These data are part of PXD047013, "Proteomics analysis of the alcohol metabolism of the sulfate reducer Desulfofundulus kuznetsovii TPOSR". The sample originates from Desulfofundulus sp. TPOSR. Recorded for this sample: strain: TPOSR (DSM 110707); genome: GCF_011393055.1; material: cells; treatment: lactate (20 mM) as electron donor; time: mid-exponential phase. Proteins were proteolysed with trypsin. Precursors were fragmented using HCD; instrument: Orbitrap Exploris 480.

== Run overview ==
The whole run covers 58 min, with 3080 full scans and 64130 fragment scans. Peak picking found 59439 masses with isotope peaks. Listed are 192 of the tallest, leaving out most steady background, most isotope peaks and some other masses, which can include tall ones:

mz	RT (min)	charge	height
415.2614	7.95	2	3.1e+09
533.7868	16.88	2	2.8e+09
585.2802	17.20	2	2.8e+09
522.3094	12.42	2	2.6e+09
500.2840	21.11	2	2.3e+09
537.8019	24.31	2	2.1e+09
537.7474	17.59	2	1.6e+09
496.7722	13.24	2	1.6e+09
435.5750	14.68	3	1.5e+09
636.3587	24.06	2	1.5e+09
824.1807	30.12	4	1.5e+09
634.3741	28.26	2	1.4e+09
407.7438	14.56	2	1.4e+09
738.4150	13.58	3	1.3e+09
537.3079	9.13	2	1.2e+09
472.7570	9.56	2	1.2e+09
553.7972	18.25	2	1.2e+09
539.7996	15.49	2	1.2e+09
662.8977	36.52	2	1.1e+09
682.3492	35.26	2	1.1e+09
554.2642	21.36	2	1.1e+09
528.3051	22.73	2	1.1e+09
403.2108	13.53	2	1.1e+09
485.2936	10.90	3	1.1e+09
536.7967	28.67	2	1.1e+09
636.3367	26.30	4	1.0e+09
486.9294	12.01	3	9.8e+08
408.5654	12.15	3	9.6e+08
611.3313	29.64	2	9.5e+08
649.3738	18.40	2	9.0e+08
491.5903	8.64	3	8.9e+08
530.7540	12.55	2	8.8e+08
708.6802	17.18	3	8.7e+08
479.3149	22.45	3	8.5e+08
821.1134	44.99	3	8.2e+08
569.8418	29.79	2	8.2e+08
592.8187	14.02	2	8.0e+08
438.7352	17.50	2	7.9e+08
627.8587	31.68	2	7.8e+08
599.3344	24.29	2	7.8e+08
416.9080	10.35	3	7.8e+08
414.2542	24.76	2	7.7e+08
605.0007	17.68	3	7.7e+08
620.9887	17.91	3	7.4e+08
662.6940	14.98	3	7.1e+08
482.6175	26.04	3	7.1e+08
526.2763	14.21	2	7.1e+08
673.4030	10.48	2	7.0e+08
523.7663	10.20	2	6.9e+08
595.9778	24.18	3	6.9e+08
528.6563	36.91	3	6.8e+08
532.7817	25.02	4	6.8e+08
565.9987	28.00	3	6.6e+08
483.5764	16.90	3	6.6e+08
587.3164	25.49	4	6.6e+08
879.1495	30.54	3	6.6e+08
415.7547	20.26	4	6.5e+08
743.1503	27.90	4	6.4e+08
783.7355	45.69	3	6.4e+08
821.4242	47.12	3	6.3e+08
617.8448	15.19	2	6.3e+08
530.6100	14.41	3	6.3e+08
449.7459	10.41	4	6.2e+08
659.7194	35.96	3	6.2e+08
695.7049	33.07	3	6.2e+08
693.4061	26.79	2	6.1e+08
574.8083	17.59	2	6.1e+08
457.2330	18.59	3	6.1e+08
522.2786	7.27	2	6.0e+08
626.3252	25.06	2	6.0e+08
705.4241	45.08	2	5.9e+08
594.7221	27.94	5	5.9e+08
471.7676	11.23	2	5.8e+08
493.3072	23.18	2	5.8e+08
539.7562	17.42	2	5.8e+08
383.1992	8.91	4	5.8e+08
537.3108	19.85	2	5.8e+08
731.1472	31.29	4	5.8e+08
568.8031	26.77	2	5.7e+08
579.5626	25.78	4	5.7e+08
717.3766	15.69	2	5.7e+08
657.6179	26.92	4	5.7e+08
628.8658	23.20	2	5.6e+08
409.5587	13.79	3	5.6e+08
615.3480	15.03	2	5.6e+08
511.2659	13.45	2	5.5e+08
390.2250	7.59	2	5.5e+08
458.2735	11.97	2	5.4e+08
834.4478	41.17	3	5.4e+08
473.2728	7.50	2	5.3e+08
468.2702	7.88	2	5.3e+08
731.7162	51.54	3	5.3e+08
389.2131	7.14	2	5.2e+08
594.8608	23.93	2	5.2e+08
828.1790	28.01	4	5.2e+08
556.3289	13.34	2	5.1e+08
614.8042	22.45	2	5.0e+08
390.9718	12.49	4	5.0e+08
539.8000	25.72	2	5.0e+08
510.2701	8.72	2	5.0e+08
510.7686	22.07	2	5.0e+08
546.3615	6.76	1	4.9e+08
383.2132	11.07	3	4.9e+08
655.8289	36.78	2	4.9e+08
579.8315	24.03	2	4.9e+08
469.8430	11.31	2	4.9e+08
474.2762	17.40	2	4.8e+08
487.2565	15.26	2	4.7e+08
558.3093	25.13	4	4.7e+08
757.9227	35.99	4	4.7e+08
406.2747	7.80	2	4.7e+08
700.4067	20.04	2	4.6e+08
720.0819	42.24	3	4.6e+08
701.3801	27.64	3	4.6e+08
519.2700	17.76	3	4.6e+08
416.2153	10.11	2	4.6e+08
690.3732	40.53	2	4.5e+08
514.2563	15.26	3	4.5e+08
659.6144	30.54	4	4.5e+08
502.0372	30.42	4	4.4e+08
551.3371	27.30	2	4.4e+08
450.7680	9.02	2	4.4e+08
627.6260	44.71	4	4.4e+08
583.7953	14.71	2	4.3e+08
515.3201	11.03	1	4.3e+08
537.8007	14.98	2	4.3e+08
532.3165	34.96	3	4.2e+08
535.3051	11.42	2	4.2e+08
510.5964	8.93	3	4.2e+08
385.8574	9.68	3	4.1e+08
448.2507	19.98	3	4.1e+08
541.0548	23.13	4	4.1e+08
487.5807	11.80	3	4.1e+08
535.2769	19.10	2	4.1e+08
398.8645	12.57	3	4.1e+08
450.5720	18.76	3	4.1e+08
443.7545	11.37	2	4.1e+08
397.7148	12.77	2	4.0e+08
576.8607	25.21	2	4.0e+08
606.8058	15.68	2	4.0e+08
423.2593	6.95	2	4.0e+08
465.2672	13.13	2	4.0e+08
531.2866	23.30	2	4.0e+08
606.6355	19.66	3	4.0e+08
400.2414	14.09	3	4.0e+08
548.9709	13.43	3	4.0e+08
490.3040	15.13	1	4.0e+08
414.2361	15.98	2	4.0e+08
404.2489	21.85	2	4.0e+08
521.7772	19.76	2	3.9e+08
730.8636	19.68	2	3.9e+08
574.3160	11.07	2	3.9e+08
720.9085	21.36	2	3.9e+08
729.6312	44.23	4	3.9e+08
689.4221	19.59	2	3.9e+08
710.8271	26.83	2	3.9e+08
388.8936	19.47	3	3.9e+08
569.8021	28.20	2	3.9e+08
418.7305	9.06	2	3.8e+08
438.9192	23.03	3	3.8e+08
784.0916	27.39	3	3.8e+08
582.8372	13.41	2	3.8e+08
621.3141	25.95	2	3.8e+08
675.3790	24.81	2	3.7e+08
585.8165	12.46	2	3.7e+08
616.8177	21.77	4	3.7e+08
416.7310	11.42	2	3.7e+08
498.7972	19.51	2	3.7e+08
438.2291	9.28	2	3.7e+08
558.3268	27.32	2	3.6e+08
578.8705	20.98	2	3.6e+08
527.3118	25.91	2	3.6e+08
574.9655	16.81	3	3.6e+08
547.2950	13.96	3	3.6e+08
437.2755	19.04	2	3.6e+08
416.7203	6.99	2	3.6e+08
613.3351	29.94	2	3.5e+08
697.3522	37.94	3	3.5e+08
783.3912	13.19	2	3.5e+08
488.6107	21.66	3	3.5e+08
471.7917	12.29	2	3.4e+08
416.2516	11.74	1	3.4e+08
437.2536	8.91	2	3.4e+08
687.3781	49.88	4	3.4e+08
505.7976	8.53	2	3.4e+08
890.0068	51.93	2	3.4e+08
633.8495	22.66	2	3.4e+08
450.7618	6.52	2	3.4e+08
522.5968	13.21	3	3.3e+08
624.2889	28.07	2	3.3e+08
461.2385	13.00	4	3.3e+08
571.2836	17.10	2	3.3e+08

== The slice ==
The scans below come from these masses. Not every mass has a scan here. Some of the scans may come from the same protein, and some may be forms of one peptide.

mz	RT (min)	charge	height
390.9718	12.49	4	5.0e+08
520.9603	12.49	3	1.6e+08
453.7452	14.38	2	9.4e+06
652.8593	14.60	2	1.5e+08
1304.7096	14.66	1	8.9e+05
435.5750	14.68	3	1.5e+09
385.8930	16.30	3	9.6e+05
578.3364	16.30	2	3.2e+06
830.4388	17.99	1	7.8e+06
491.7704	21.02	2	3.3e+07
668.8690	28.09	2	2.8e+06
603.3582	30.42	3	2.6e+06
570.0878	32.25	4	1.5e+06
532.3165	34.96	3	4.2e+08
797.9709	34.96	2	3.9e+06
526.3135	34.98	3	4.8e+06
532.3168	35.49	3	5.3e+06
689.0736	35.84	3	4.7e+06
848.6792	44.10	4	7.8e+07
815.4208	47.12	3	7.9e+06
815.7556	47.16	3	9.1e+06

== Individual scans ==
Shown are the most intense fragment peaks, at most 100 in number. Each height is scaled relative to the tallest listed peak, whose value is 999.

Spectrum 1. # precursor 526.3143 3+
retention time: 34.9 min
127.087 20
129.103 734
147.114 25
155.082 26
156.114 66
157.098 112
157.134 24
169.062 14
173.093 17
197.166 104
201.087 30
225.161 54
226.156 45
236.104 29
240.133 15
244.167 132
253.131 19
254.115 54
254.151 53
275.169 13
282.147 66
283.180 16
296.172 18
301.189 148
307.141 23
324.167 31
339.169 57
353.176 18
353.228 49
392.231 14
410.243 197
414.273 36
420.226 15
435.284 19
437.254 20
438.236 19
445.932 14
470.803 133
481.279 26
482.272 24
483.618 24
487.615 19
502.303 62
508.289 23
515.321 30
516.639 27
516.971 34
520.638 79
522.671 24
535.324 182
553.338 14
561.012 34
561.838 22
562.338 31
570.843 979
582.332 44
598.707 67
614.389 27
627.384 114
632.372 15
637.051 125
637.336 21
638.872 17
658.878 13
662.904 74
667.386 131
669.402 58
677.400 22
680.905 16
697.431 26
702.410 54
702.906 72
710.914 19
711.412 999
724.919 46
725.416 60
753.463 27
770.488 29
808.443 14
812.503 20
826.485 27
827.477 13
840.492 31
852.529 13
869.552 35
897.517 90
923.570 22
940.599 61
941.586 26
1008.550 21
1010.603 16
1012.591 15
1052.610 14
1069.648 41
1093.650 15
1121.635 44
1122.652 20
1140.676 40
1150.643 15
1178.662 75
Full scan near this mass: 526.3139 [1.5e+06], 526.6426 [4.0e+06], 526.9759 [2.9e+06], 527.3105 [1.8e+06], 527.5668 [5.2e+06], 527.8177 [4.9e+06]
Candidate: unidentified

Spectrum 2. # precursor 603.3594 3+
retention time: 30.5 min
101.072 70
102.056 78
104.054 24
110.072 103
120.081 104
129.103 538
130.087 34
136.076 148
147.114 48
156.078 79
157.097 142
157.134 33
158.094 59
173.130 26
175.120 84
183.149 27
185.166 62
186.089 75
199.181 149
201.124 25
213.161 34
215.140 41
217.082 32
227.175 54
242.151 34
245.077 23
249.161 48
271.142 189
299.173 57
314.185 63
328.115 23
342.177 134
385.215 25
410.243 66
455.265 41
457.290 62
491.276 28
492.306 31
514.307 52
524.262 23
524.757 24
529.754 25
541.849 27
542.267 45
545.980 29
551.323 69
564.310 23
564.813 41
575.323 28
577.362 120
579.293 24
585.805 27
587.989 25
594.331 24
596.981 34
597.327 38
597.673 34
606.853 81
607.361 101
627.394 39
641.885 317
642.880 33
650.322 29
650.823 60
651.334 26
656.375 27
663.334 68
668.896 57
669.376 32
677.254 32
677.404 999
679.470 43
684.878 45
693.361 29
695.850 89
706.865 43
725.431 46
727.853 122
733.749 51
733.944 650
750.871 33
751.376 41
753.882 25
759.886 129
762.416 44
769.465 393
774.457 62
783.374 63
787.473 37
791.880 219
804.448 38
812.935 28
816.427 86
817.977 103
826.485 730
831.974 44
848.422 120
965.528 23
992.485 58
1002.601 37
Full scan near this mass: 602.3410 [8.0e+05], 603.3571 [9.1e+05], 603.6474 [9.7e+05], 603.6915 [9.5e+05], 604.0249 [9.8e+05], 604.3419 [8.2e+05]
Candidate: GVNALAEAVRVTLGPKGR (high)
From: Chaperonin GroEL (groEL, A0A1M6E6S5, Desulfofundulus thermosubterraneus)
Fragment annotation:
immonium E	102.056
a2	129.103
b2	157.097
y1-17	158.094
int(VT-28)	173.130
y1	175.120
int(NA)	186.089
int(VT)	201.124
int(TL)	215.140
b3	271.142
int(NAL)	299.173
a4	314.185
b4	342.177
b5	455.265
y4	457.290
b10^2	491.276
y9^2	492.306
y5	514.307
y10^2	541.849
y16^3	551.323
y11^2	577.362
precursor-17^3	597.673
y6	627.394
y12^2	641.885
y13-17^2	668.896
y13^2	677.404
y14-17^2	725.431
y14^2	733.944
y15^2	769.465
y16-17^2	817.977
y16^2	826.485

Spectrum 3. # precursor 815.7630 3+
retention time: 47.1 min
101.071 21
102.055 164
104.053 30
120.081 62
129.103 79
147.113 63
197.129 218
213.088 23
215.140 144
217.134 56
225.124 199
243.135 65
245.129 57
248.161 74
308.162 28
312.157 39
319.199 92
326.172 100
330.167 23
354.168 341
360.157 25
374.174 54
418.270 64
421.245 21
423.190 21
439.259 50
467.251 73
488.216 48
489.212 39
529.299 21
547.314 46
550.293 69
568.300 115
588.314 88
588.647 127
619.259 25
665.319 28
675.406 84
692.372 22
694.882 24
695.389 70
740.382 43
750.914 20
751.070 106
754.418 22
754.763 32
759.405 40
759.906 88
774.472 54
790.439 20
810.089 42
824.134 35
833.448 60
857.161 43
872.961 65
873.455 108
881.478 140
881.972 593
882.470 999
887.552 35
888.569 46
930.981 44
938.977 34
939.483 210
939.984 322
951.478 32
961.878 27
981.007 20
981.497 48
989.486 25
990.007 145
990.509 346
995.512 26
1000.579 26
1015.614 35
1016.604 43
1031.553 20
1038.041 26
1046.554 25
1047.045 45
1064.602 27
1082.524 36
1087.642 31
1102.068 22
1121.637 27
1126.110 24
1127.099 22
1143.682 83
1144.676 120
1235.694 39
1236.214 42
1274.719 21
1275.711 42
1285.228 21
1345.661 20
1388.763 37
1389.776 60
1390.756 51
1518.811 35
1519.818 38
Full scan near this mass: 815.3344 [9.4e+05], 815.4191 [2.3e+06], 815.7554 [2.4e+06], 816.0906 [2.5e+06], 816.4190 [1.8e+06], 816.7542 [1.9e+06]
Candidate: EIELTDP(+15.99)LENMGAQ(+0.98)LVKEVATK (medium); alternatively EIELTDPLENM(+15.99)GAQ(+0.98)LVKEVATK (very low)
Localization is not certain.
From: a variant or close relative of Chaperonin GroEL (groEL, A0A1M6E6S5, Desulfofundulus thermosubterraneus)
Fragment annotation, taking the likeliest candidate:
a1	102.055
immonium M	104.053
y1-18	129.103
y1	147.113
a2	215.140
b2-18	225.124
b2	243.135
y2	248.161
int(LTD-18)	312.157
y3	319.199
int(LTD)	330.167
b3-18	354.168
y4	418.270
b4-18	467.251
int(LENM)	488.216
y5-18	529.299
y5	547.314
b5-18	568.300
y6	675.406
y13^2	695.389
y14^2	759.906
y7	774.472
precursor-17^3	810.089
y16^2	872.961
y16^2 iso1	873.455
y8	887.552
y18^2	981.007
y9	1016.604
y10	1087.642
y20^2	1102.068
y11	1144.676
y12	1275.711
y13	1389.776
y14	1518.811
y14 iso1	1519.818

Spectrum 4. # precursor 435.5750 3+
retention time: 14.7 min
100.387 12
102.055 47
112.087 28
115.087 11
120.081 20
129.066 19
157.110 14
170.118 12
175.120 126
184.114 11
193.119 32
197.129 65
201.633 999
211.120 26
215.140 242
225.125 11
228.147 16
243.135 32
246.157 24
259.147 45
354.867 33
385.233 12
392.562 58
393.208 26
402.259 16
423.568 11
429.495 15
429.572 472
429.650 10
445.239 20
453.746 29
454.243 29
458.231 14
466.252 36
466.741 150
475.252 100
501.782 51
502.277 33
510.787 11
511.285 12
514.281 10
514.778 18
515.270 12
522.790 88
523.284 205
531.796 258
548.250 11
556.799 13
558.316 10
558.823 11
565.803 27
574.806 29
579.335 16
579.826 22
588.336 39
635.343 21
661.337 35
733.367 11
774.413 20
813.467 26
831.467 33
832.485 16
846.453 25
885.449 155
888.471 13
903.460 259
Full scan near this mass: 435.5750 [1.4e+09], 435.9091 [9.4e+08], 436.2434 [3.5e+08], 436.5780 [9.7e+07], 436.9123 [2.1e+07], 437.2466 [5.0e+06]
Candidate: EIIFREDARR (high)
From: Chaperonin GroEL (groEL, A0A1M6E6S5, Desulfofundulus thermosubterraneus)
Fragment annotation:
a1	102.055
immonium R-17	112.087
immonium F	120.081
y1-18	157.110
y1	175.120
y3-17^2	193.119
y3^2	201.633
a2	215.140
b2-18	225.125
int(AR)	228.147
b2	243.135
y4^2	259.147
y8^3	354.867
y3-17	385.233
y9^3	392.562
y6-17^2	393.208
y3	402.259
precursor-18^3	429.572
y7-18^2	466.252
y7-17^2	466.741
y7^2	475.252
y8-18^2	522.790
y8-17^2	523.284
y8^2	531.796
int(FRED)	548.250
b9-18^2	556.799
b9^2	565.803
y9-18^2	579.335
y9-17^2	579.826
y9^2	588.336
b7-18	885.449
b7	903.460

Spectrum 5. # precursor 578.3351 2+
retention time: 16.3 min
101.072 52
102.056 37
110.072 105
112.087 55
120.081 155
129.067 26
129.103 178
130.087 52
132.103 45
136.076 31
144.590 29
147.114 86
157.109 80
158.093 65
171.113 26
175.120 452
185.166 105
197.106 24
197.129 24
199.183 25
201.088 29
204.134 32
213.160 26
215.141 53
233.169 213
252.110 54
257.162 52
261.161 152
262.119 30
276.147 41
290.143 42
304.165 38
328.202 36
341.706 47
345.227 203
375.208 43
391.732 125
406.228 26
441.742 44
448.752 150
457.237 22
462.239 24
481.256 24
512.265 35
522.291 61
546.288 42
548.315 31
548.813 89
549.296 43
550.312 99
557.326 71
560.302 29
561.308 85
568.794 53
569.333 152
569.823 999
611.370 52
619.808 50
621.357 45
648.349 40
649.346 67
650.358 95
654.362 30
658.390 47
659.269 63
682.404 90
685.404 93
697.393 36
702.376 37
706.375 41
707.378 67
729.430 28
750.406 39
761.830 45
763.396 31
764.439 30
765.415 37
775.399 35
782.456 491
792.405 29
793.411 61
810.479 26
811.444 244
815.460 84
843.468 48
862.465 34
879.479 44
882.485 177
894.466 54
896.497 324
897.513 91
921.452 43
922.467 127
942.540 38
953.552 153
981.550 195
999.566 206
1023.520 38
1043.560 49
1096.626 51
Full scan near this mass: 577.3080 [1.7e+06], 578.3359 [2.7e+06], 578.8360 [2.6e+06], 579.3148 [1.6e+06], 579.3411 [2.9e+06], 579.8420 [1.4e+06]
Candidate: RGVNALAEAVR (high)
From: Chaperonin GroEL (groEL, A0A1M6E6S5, Desulfofundulus thermosubterraneus)
Fragment annotation:
immonium E	102.056
immonium R-17	112.087
y1-18	157.109
y1-17	158.093
y1	175.120
b2-17	197.106
y2-17	257.162
y3-17	328.202
b7^2	341.706
y3	345.227
b8^2	406.228
b9^2	441.742
y4-17	457.237
b5-17	481.256
precursor-18^2	569.333
precursor-17^2	569.823
b6	611.370
y6	658.390
b7	682.404
y7	729.430
b8	811.444
y8	843.468
b9	882.485
y9	942.540
a10	953.552
b10	981.550
y10	999.566

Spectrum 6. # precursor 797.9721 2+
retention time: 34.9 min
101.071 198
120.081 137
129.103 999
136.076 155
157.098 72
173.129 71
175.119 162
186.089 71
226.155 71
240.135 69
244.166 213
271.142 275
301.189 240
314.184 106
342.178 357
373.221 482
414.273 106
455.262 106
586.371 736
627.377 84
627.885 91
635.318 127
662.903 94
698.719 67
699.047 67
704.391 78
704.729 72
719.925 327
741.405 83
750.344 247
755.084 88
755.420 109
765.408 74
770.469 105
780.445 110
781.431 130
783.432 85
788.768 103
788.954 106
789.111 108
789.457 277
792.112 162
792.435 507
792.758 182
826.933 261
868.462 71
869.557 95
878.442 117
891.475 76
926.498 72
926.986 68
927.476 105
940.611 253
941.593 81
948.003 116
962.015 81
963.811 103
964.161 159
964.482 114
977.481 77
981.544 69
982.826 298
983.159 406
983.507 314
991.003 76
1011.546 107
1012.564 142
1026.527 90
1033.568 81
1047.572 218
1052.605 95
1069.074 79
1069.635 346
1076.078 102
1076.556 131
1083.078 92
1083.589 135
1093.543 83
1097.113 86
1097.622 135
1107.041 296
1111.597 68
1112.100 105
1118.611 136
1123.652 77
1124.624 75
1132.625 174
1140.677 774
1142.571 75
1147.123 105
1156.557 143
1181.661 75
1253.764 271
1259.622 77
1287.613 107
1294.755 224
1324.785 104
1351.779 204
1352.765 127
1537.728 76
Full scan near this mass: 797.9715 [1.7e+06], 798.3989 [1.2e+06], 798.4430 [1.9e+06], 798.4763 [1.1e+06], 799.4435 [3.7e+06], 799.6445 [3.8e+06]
Compared with scan 2, the neutral mass is about 213.13 Da lighter. Recurring here: that scan's b2, b3, b4 and b5. Moved by the same mass, divided by the ion's charge: that scan's y4 to 244.166 (y2 here), y6 to 414.273 (y4 here), y14^2 to 627.377 (y12^2 here), y15^2 to 662.903 (y13^2 here), y16^2 to 719.925 (y14^2 here).
Candidate: GVNALAEAVRVTLGPK (high)
From: Chaperonin GroEL (groEL, A0A1M6E6S5, Desulfofundulus thermosubterraneus)
Fragment annotation:
a2	129.103
b2	157.098
y2-18	226.155
y2	244.166
b3	271.142
y3	301.189
a4	314.184
b4	342.178
y4	414.273
b5	455.262
y12^2	627.377
y13^2	662.903
y14^2	719.925
precursor-18^2	788.954
precursor-17^2	789.457
y8	869.557
y9	940.611
b10	981.544
y10-17	1052.605
y10	1069.635
y11-17	1123.652
y11	1140.677
b12	1181.661
y12	1253.764
b13	1294.755
y13	1324.785
b14	1351.779

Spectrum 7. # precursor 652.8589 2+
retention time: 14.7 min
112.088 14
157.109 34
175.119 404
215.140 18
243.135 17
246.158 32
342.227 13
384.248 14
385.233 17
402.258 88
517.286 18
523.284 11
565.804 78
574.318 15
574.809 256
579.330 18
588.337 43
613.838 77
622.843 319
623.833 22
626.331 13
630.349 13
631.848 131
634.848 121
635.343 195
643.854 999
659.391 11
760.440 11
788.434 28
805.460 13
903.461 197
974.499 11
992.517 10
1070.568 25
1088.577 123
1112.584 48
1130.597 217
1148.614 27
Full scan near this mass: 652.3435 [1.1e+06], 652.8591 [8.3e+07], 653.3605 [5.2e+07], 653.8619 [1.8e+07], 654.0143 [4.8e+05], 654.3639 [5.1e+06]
Same neutral mass as scan 4, in a different charge state and at about the same time. Shared peaks include that scan's b2, b7, b9^2, y1, y3 and y9^2.
Candidate: EIIFREDARR (high)
From: Chaperonin GroEL (groEL, A0A1M6E6S5, Desulfofundulus thermosubterraneus)
Fragment annotation:
immonium R-17	112.088
y1-18	157.109
y1	175.119
a2	215.140
b2	243.135
y3-18	384.248
y3-17	385.233
y3	402.258
y4	517.286
y8-17^2	523.284
b9^2	565.804
y9-18^2	579.330
y9^2	588.337
precursor-18^2	643.854
b5	659.391
a6	760.440
b6	788.434
b7	903.461
b8	974.499
b9-18	1112.584
b9	1130.597

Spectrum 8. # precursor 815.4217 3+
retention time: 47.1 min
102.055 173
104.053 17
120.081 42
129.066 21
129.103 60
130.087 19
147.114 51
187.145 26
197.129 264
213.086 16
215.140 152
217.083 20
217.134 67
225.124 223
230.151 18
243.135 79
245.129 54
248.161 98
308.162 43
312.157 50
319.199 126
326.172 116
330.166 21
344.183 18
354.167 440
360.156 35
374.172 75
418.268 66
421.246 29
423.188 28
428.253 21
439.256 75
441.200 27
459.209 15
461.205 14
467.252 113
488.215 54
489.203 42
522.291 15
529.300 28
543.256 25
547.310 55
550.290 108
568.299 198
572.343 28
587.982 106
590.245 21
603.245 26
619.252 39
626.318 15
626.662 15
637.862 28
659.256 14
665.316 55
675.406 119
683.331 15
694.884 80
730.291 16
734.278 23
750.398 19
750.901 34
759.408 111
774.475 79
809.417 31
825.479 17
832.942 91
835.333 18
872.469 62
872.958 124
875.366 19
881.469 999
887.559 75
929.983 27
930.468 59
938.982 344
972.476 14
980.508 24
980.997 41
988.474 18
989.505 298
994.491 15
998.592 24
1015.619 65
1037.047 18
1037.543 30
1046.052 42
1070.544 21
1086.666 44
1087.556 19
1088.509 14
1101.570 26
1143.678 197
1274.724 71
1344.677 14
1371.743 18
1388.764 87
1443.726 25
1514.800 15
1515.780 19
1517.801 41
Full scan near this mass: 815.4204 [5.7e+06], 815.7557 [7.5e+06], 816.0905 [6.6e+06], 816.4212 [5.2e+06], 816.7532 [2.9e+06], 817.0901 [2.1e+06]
Candidate: EIELTDP(+15.99)LENMGAQLVKEVATK (fairly high)
From: a variant or close relative of Chaperonin GroEL (groEL, A0A1M6E6S5, Desulfofundulus thermosubterraneus)
Fragment annotation:
a1	102.055
immonium M	104.053
int(GA)	129.066
y1-18	129.103
y1-17	130.087
y1	147.114
a2	215.140
int(TD)	217.083
b2-18	225.124
y2-18	230.151
b2	243.135
y2	248.161
int(LTD-18)	312.157
y3	319.199
int(LTD)	330.166
a3	344.183
b3-18	354.167
y4	418.268
int(KEVA)	428.253
int(ELTD)	459.209
b4-18	467.252
int(LENM)	488.215
y5-18	529.300
y5	547.310
b5-18	568.299
y11^2	572.343
y12^2	637.862
y6	675.406
b6-18	683.331
y13^2	694.884
y14-18^2	750.398
y14-18^2 iso1	750.901
y14^2	759.408
y7	774.475
precursor-18^3	809.417
y16^2	872.469
y8	887.559
y17^2	929.983
y18^2	980.508
y9-17	998.592
y9	1015.619
y19^2	1037.047
y19^2 iso1	1037.543
y20^2	1101.570
y11	1143.678
y12	1274.724
y13-17	1371.743
y13	1388.764
y14	1517.801

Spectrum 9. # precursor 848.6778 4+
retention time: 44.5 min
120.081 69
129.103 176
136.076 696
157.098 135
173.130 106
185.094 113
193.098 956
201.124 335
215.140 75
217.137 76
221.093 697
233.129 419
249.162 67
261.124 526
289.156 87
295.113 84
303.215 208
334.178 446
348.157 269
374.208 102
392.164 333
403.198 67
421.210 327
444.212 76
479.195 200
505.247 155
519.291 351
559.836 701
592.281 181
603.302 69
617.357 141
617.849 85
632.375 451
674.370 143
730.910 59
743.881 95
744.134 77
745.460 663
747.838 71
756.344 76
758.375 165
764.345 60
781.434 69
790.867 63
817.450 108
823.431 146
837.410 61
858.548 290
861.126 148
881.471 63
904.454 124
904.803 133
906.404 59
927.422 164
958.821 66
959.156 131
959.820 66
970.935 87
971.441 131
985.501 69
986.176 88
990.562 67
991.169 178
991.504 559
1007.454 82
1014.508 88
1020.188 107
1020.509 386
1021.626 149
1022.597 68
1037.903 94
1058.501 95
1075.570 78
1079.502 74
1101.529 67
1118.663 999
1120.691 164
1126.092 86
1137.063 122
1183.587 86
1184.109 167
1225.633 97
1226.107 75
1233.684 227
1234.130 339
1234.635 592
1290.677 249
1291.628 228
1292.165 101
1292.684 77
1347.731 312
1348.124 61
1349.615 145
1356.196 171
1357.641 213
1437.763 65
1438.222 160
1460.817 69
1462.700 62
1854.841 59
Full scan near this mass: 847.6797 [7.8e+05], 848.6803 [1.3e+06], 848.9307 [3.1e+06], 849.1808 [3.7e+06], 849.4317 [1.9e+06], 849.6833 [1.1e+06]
Candidate: no confident match

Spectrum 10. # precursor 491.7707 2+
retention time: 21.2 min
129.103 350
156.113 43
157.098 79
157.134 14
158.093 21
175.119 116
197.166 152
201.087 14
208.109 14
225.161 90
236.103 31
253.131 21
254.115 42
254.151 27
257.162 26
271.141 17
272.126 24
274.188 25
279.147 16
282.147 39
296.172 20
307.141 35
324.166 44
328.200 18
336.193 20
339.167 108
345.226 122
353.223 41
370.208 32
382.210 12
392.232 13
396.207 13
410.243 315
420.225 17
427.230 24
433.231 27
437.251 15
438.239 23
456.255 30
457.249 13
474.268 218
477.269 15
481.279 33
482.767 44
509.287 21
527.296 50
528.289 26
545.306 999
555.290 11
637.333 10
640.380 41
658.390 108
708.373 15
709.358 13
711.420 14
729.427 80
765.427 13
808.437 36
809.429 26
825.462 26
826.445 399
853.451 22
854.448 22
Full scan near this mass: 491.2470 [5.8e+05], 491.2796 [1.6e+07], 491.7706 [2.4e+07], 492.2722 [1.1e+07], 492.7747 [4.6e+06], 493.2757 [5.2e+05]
Relative to scan 5, this peptide measures about 173.13 Da lighter. The peaks in common include scan 5's y1, y3, y6 and y7. Moved by the same mass: that scan's b6 to 438.239 (b5 here), b9 to 709.358 (b8 here), y10 to 826.445 (y8 here).
Candidate: GVN(-17.03)ALAEAVR (medium)
From: Chaperonin GroEL (groEL, A0A1M6E6S5, Desulfofundulus thermosubterraneus), if the peptide is right
Fragment annotation:
a2	129.103
b2	157.098
y1-17	158.093
y1	175.119
int(AE)	201.087
b3-18	236.103
b3	254.115
y2-17	257.162
int(AEA)	272.126
y2	274.188
int(N(-17.03)AL)	282.147
b4-18	307.141
y3-17	328.200
y3	345.226
a5	410.243
b5-18	420.225
b5	438.239
y4-18	456.255
y4	474.268
precursor-18^2	482.767
y5-18	527.296
y5	545.306
y6-18	640.380
y6	658.390
b8	709.358
y7-18	711.420
y7	729.427
y8-18	808.437
y8	826.445

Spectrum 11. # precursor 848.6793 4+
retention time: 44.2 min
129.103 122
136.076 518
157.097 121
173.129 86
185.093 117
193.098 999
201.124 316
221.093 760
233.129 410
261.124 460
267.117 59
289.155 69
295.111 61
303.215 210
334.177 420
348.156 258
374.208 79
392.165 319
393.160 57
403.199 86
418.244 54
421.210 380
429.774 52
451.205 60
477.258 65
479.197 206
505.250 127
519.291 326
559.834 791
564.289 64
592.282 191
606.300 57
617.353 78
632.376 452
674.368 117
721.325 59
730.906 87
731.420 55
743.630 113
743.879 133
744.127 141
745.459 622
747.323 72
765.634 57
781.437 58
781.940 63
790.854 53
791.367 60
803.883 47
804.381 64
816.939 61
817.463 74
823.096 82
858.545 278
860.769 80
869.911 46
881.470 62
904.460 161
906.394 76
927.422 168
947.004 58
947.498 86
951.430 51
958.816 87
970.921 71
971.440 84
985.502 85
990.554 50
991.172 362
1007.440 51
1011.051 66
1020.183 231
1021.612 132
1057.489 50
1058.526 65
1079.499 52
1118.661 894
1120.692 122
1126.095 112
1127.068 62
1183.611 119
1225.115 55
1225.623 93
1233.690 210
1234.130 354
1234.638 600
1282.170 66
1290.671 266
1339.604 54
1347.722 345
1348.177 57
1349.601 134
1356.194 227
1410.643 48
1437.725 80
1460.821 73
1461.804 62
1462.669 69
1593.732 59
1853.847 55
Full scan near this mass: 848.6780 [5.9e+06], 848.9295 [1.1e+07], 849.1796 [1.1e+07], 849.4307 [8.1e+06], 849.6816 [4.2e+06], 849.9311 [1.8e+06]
Candidate: no reliable match

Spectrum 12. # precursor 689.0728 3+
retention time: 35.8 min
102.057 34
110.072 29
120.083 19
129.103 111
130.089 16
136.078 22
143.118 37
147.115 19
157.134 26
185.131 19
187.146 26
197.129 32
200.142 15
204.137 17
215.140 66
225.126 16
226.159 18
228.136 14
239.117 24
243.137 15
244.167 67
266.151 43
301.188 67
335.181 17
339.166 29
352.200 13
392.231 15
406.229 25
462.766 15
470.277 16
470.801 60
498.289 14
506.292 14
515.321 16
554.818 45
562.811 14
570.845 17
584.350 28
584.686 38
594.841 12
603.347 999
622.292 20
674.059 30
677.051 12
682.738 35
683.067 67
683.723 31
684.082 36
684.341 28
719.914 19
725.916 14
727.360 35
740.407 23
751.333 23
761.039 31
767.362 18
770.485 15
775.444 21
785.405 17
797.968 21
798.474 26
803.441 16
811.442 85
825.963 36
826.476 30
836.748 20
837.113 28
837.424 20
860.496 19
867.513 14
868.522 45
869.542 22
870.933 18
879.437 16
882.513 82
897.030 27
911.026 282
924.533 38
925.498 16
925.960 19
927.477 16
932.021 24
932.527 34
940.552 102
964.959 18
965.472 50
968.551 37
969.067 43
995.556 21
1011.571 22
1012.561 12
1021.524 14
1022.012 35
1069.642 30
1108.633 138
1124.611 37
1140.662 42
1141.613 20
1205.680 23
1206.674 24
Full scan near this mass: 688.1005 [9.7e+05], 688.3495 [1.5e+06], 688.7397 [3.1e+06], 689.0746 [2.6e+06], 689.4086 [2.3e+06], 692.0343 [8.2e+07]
Candidate: ALERGVNALAEAVRVTLGPK via the M+1 peak (high)
From: Chaperonin GroEL (groEL, A0A1M6E6S5, Desulfofundulus thermosubterraneus)
Fragment annotation:
immonium E	102.057
y1-18	129.103
y1-17	130.089
y1	147.115
a2	157.134
b2	185.131
y2	244.167
y3	301.188
b8^2	406.229
b9^2	462.766
b4	470.277
y9^2	470.801
b10^2	498.289
y5	515.321
b11^2	562.811
y11^2	570.845
y17^3	584.350
y17^3 iso1	584.686
precursor-18^3	682.738
precursor-17^3	683.067
y14^2	719.914
b14^2	725.916
b7	740.407
y7	770.485
b15^2	775.444
y16^2	797.968
y16^2 iso1	798.474
b8	811.442
b16^2	825.963
y17-17^2	867.513
y8	869.542
b17^2	882.513
b18^2	911.026
b9	924.533
y18-17^2	932.021
y18-17^2 iso1	932.527
y18^2	940.552
b10	995.556
y10	1069.642
b11	1124.611
y11	1140.662

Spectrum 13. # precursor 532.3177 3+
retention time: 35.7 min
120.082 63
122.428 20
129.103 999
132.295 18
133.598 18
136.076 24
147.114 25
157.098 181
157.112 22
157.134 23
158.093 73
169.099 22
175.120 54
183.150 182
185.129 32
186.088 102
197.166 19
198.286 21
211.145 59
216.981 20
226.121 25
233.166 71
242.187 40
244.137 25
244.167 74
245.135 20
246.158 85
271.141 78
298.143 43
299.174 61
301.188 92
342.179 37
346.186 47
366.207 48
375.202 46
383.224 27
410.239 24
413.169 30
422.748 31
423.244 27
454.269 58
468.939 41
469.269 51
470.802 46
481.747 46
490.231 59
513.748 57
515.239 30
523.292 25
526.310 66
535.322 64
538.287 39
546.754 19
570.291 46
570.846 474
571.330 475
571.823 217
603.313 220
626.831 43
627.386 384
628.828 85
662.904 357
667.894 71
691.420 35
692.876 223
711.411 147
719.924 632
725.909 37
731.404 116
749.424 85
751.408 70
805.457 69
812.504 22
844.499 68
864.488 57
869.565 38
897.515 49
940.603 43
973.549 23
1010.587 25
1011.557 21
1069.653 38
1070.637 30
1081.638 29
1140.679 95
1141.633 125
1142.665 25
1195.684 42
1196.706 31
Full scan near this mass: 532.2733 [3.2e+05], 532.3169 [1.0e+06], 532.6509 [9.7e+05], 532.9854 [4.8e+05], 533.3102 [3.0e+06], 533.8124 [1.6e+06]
Same neutral mass as scan 6, at another charge. Shared peaks include that scan's y3, y8, y9, y10, y11, y12^2, y13^2 and y14^2.
Candidate: GVNALAEAVRVTLGPK (high)
From: Chaperonin GroEL (groEL, A0A1M6E6S5, Desulfofundulus thermosubterraneus)
Fragment annotation:
a2	129.103
y1	147.114
b2	157.098
int(AL-28)	157.134
int(NA-28)	158.093
int(AL)	185.129
int(NA)	186.088
y2	244.167
b3	271.141
int(NAL)	299.174
y3	301.188
b4	342.179
y9^2	470.802
precursor-18^3	526.310
y10^2	535.322
y11^2	570.846
y12^2	627.386
y13^2	662.904
y14-17^2	711.411
y14^2	719.924
y8	869.565
y9	940.603
y10	1069.653
y11	1140.679

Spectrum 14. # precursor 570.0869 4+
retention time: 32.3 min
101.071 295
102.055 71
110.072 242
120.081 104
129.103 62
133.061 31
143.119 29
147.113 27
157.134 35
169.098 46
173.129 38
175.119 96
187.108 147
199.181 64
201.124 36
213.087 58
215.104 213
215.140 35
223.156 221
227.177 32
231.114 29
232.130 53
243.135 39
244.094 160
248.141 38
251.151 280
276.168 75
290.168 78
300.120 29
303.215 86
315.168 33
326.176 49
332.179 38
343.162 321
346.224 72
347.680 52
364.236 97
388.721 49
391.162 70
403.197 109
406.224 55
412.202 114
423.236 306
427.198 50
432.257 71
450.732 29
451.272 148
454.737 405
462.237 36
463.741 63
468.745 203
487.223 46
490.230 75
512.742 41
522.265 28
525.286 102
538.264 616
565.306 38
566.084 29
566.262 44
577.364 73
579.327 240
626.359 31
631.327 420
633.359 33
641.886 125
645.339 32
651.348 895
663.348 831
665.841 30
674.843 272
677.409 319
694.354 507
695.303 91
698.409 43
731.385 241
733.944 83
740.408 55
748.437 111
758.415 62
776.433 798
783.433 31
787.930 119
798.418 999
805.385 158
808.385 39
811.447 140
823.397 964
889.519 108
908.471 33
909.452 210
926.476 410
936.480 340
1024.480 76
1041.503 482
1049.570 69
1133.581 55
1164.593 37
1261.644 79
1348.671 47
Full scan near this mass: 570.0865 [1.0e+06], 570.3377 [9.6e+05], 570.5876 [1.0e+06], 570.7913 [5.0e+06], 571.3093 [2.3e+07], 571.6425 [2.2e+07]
Compared with scan 2, this peptide measures about 469.26 Da heavier. Shared peaks include that scan's y1, y11^2, y12^2, y13^2 and y14^2. Shifted by that mass: that scan's b2 to 626.359 (b6 here), b3 to 740.408 (b7 here), b4 to 811.447 (b8 here).
Candidate: ALERGVNALAEAVRVTLGPKGR (fairly high)
From: Chaperonin GroEL (groEL, A0A1M6E6S5, Desulfofundulus thermosubterraneus)
Fragment annotation:
immonium E	102.055
a2	157.134
y1	175.119
b8^2	406.224
y11^2	577.364
b6	626.359
y12^2	641.886
y13^2	677.409
y20^3	698.409
y14^2	733.944
b7	740.408
b8	811.447

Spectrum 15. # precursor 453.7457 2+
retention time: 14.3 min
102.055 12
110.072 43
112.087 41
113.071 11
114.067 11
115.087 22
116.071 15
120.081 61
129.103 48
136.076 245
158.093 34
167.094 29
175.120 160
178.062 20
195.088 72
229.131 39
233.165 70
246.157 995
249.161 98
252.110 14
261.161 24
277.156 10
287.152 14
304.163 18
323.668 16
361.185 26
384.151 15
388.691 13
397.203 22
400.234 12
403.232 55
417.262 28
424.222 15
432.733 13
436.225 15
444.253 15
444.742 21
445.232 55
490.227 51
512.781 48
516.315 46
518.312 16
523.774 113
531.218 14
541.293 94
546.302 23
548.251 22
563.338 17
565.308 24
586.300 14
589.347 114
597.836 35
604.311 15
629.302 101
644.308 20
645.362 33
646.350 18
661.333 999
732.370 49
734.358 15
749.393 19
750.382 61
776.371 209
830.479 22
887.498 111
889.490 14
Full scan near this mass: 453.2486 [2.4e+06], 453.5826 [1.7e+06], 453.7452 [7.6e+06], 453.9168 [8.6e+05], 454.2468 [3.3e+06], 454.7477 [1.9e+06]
Compared with scan 7, the neutral mass is about 398.23 Da lighter. The peaks in common include that scan's y1. Shifted by that mass: scan 7's b5 to 261.161 (b2 here), b9 to 732.370 (b6 here).
Candidate: IFREDAR (high)
From: Chaperonin GroEL (groEL, A0A1M6E6S5, Desulfofundulus thermosubterraneus)
Fragment annotation:
immonium E	102.055
immonium R-17	112.087
immonium F	120.081
y1-17	158.093
y1	175.120
y2-17	229.131
a2	233.165
y2	246.157
b2	261.161
y5^2	323.668
y3	361.185
y6-17^2	388.691
y6^2	397.203
b3-17	400.234
b3	417.262
precursor-18^2	444.742
precursor-17^2	445.232
y4	490.227
a4	518.312
b4	546.302
int(FRED)	548.251
y5-17	629.302
b5-17	644.308
b5	661.333
b6	732.370
y6-17	776.371

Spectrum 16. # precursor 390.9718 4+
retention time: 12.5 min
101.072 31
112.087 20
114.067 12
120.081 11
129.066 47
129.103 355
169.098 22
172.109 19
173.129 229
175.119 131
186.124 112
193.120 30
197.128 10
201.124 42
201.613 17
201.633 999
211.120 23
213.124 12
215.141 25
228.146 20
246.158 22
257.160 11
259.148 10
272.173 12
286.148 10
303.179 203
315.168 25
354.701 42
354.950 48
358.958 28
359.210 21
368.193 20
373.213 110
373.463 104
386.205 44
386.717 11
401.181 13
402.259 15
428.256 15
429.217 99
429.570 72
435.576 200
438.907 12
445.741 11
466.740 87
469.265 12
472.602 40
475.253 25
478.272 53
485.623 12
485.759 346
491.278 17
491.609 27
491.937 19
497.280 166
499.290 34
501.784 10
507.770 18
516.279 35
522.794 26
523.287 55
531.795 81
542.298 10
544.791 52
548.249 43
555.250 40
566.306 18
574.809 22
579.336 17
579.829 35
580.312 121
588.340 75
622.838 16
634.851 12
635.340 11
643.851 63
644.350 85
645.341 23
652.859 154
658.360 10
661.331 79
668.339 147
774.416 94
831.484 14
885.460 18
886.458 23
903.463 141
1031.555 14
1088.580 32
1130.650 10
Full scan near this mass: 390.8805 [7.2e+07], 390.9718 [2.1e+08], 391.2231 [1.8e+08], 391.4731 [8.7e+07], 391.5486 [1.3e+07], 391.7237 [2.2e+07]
Against scan 7, this peptide measures about 256.15 Da heavier. The peaks in common include that scan's y1, y3 and y9^2. Shifted by that mass: scan 7's b2 to 499.290 (b5 here).
Candidate: AGKEIIFREDARR (high)
From: Chaperonin GroEL (groEL, A0A1M6E6S5, Desulfofundulus thermosubterraneus)
Fragment annotation:
a2	101.072
immonium R-17	112.087
immonium F	120.081
b2	129.066
y1	175.119
int(GK)	186.124
y3-17^2	193.120
y3^2	201.633
int(AR)	228.146
b3	257.160
y4^2	259.148
int(GKE)	315.168
y11^4	358.958
y11^4 iso1	359.210
b4-18	368.193
y12^4	373.213
y12^4 iso1	373.463
b4	386.205
precursor-17^4	386.717
int(RED)	401.181
y3	402.259
y10^3	435.576
y7-17^2	466.740
y7^2	475.253
y11^3	478.272
y12^3	497.280
b5	499.290
b9^2	522.794
y8-17^2	523.287
y8^2	531.795
int(FRED)	548.249
y9-18^2	579.336
y9-17^2	579.829
b10^2	580.312
y9^2	588.340
y10-18^2	643.851
y10-17^2	644.350
y10^2	652.859

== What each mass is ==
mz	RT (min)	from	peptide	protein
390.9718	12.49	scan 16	AGKEIIFREDARR	groEL
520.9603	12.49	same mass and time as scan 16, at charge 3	AGKEIIFREDARR	groEL
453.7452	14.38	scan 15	IFREDAR	groEL
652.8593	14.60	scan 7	EIIFREDARR	groEL
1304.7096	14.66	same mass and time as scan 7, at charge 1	EIIFREDARR	groEL
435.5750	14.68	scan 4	EIIFREDARR	groEL
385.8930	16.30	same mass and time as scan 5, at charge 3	RGVNALAEAVR	groEL
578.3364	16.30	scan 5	RGVNALAEAVR	groEL
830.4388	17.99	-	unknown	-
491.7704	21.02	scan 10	GVN(-17.03)ALAEAVR (uncertain)	groEL, if the peptide is right
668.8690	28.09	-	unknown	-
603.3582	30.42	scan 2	GVNALAEAVRVTLGPKGR	groEL
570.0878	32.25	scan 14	ALERGVNALAEAVRVTLGPKGR	groEL
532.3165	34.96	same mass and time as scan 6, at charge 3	GVNALAEAVRVTLGPK	groEL
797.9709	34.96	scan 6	GVNALAEAVRVTLGPK	groEL
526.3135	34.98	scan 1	unknown	-
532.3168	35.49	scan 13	GVNALAEAVRVTLGPK	groEL
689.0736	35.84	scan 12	ALERGVNALAEAVRVTLGPK via the M+1 peak	groEL
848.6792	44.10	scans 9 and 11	unknown	-
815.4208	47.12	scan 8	EIELTDP(+15.99)LENMGAQLVKEVATK	a variant or close relative of groEL
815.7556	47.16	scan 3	EIELTDP(+15.99)LENMGAQ(+0.98)LVKEVATK (site uncertain)	a variant or close relative of groEL

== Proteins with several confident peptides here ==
- Scans 2, 3, 4, 5, 6, 7, 8, 12, 13, 14, 15 and 16: 9 peptides of Chaperonin GroEL (groEL, A0A1M6E6S5, Desulfofundulus thermosubterraneus) or of its close relatives. Scan 10 may belong here too.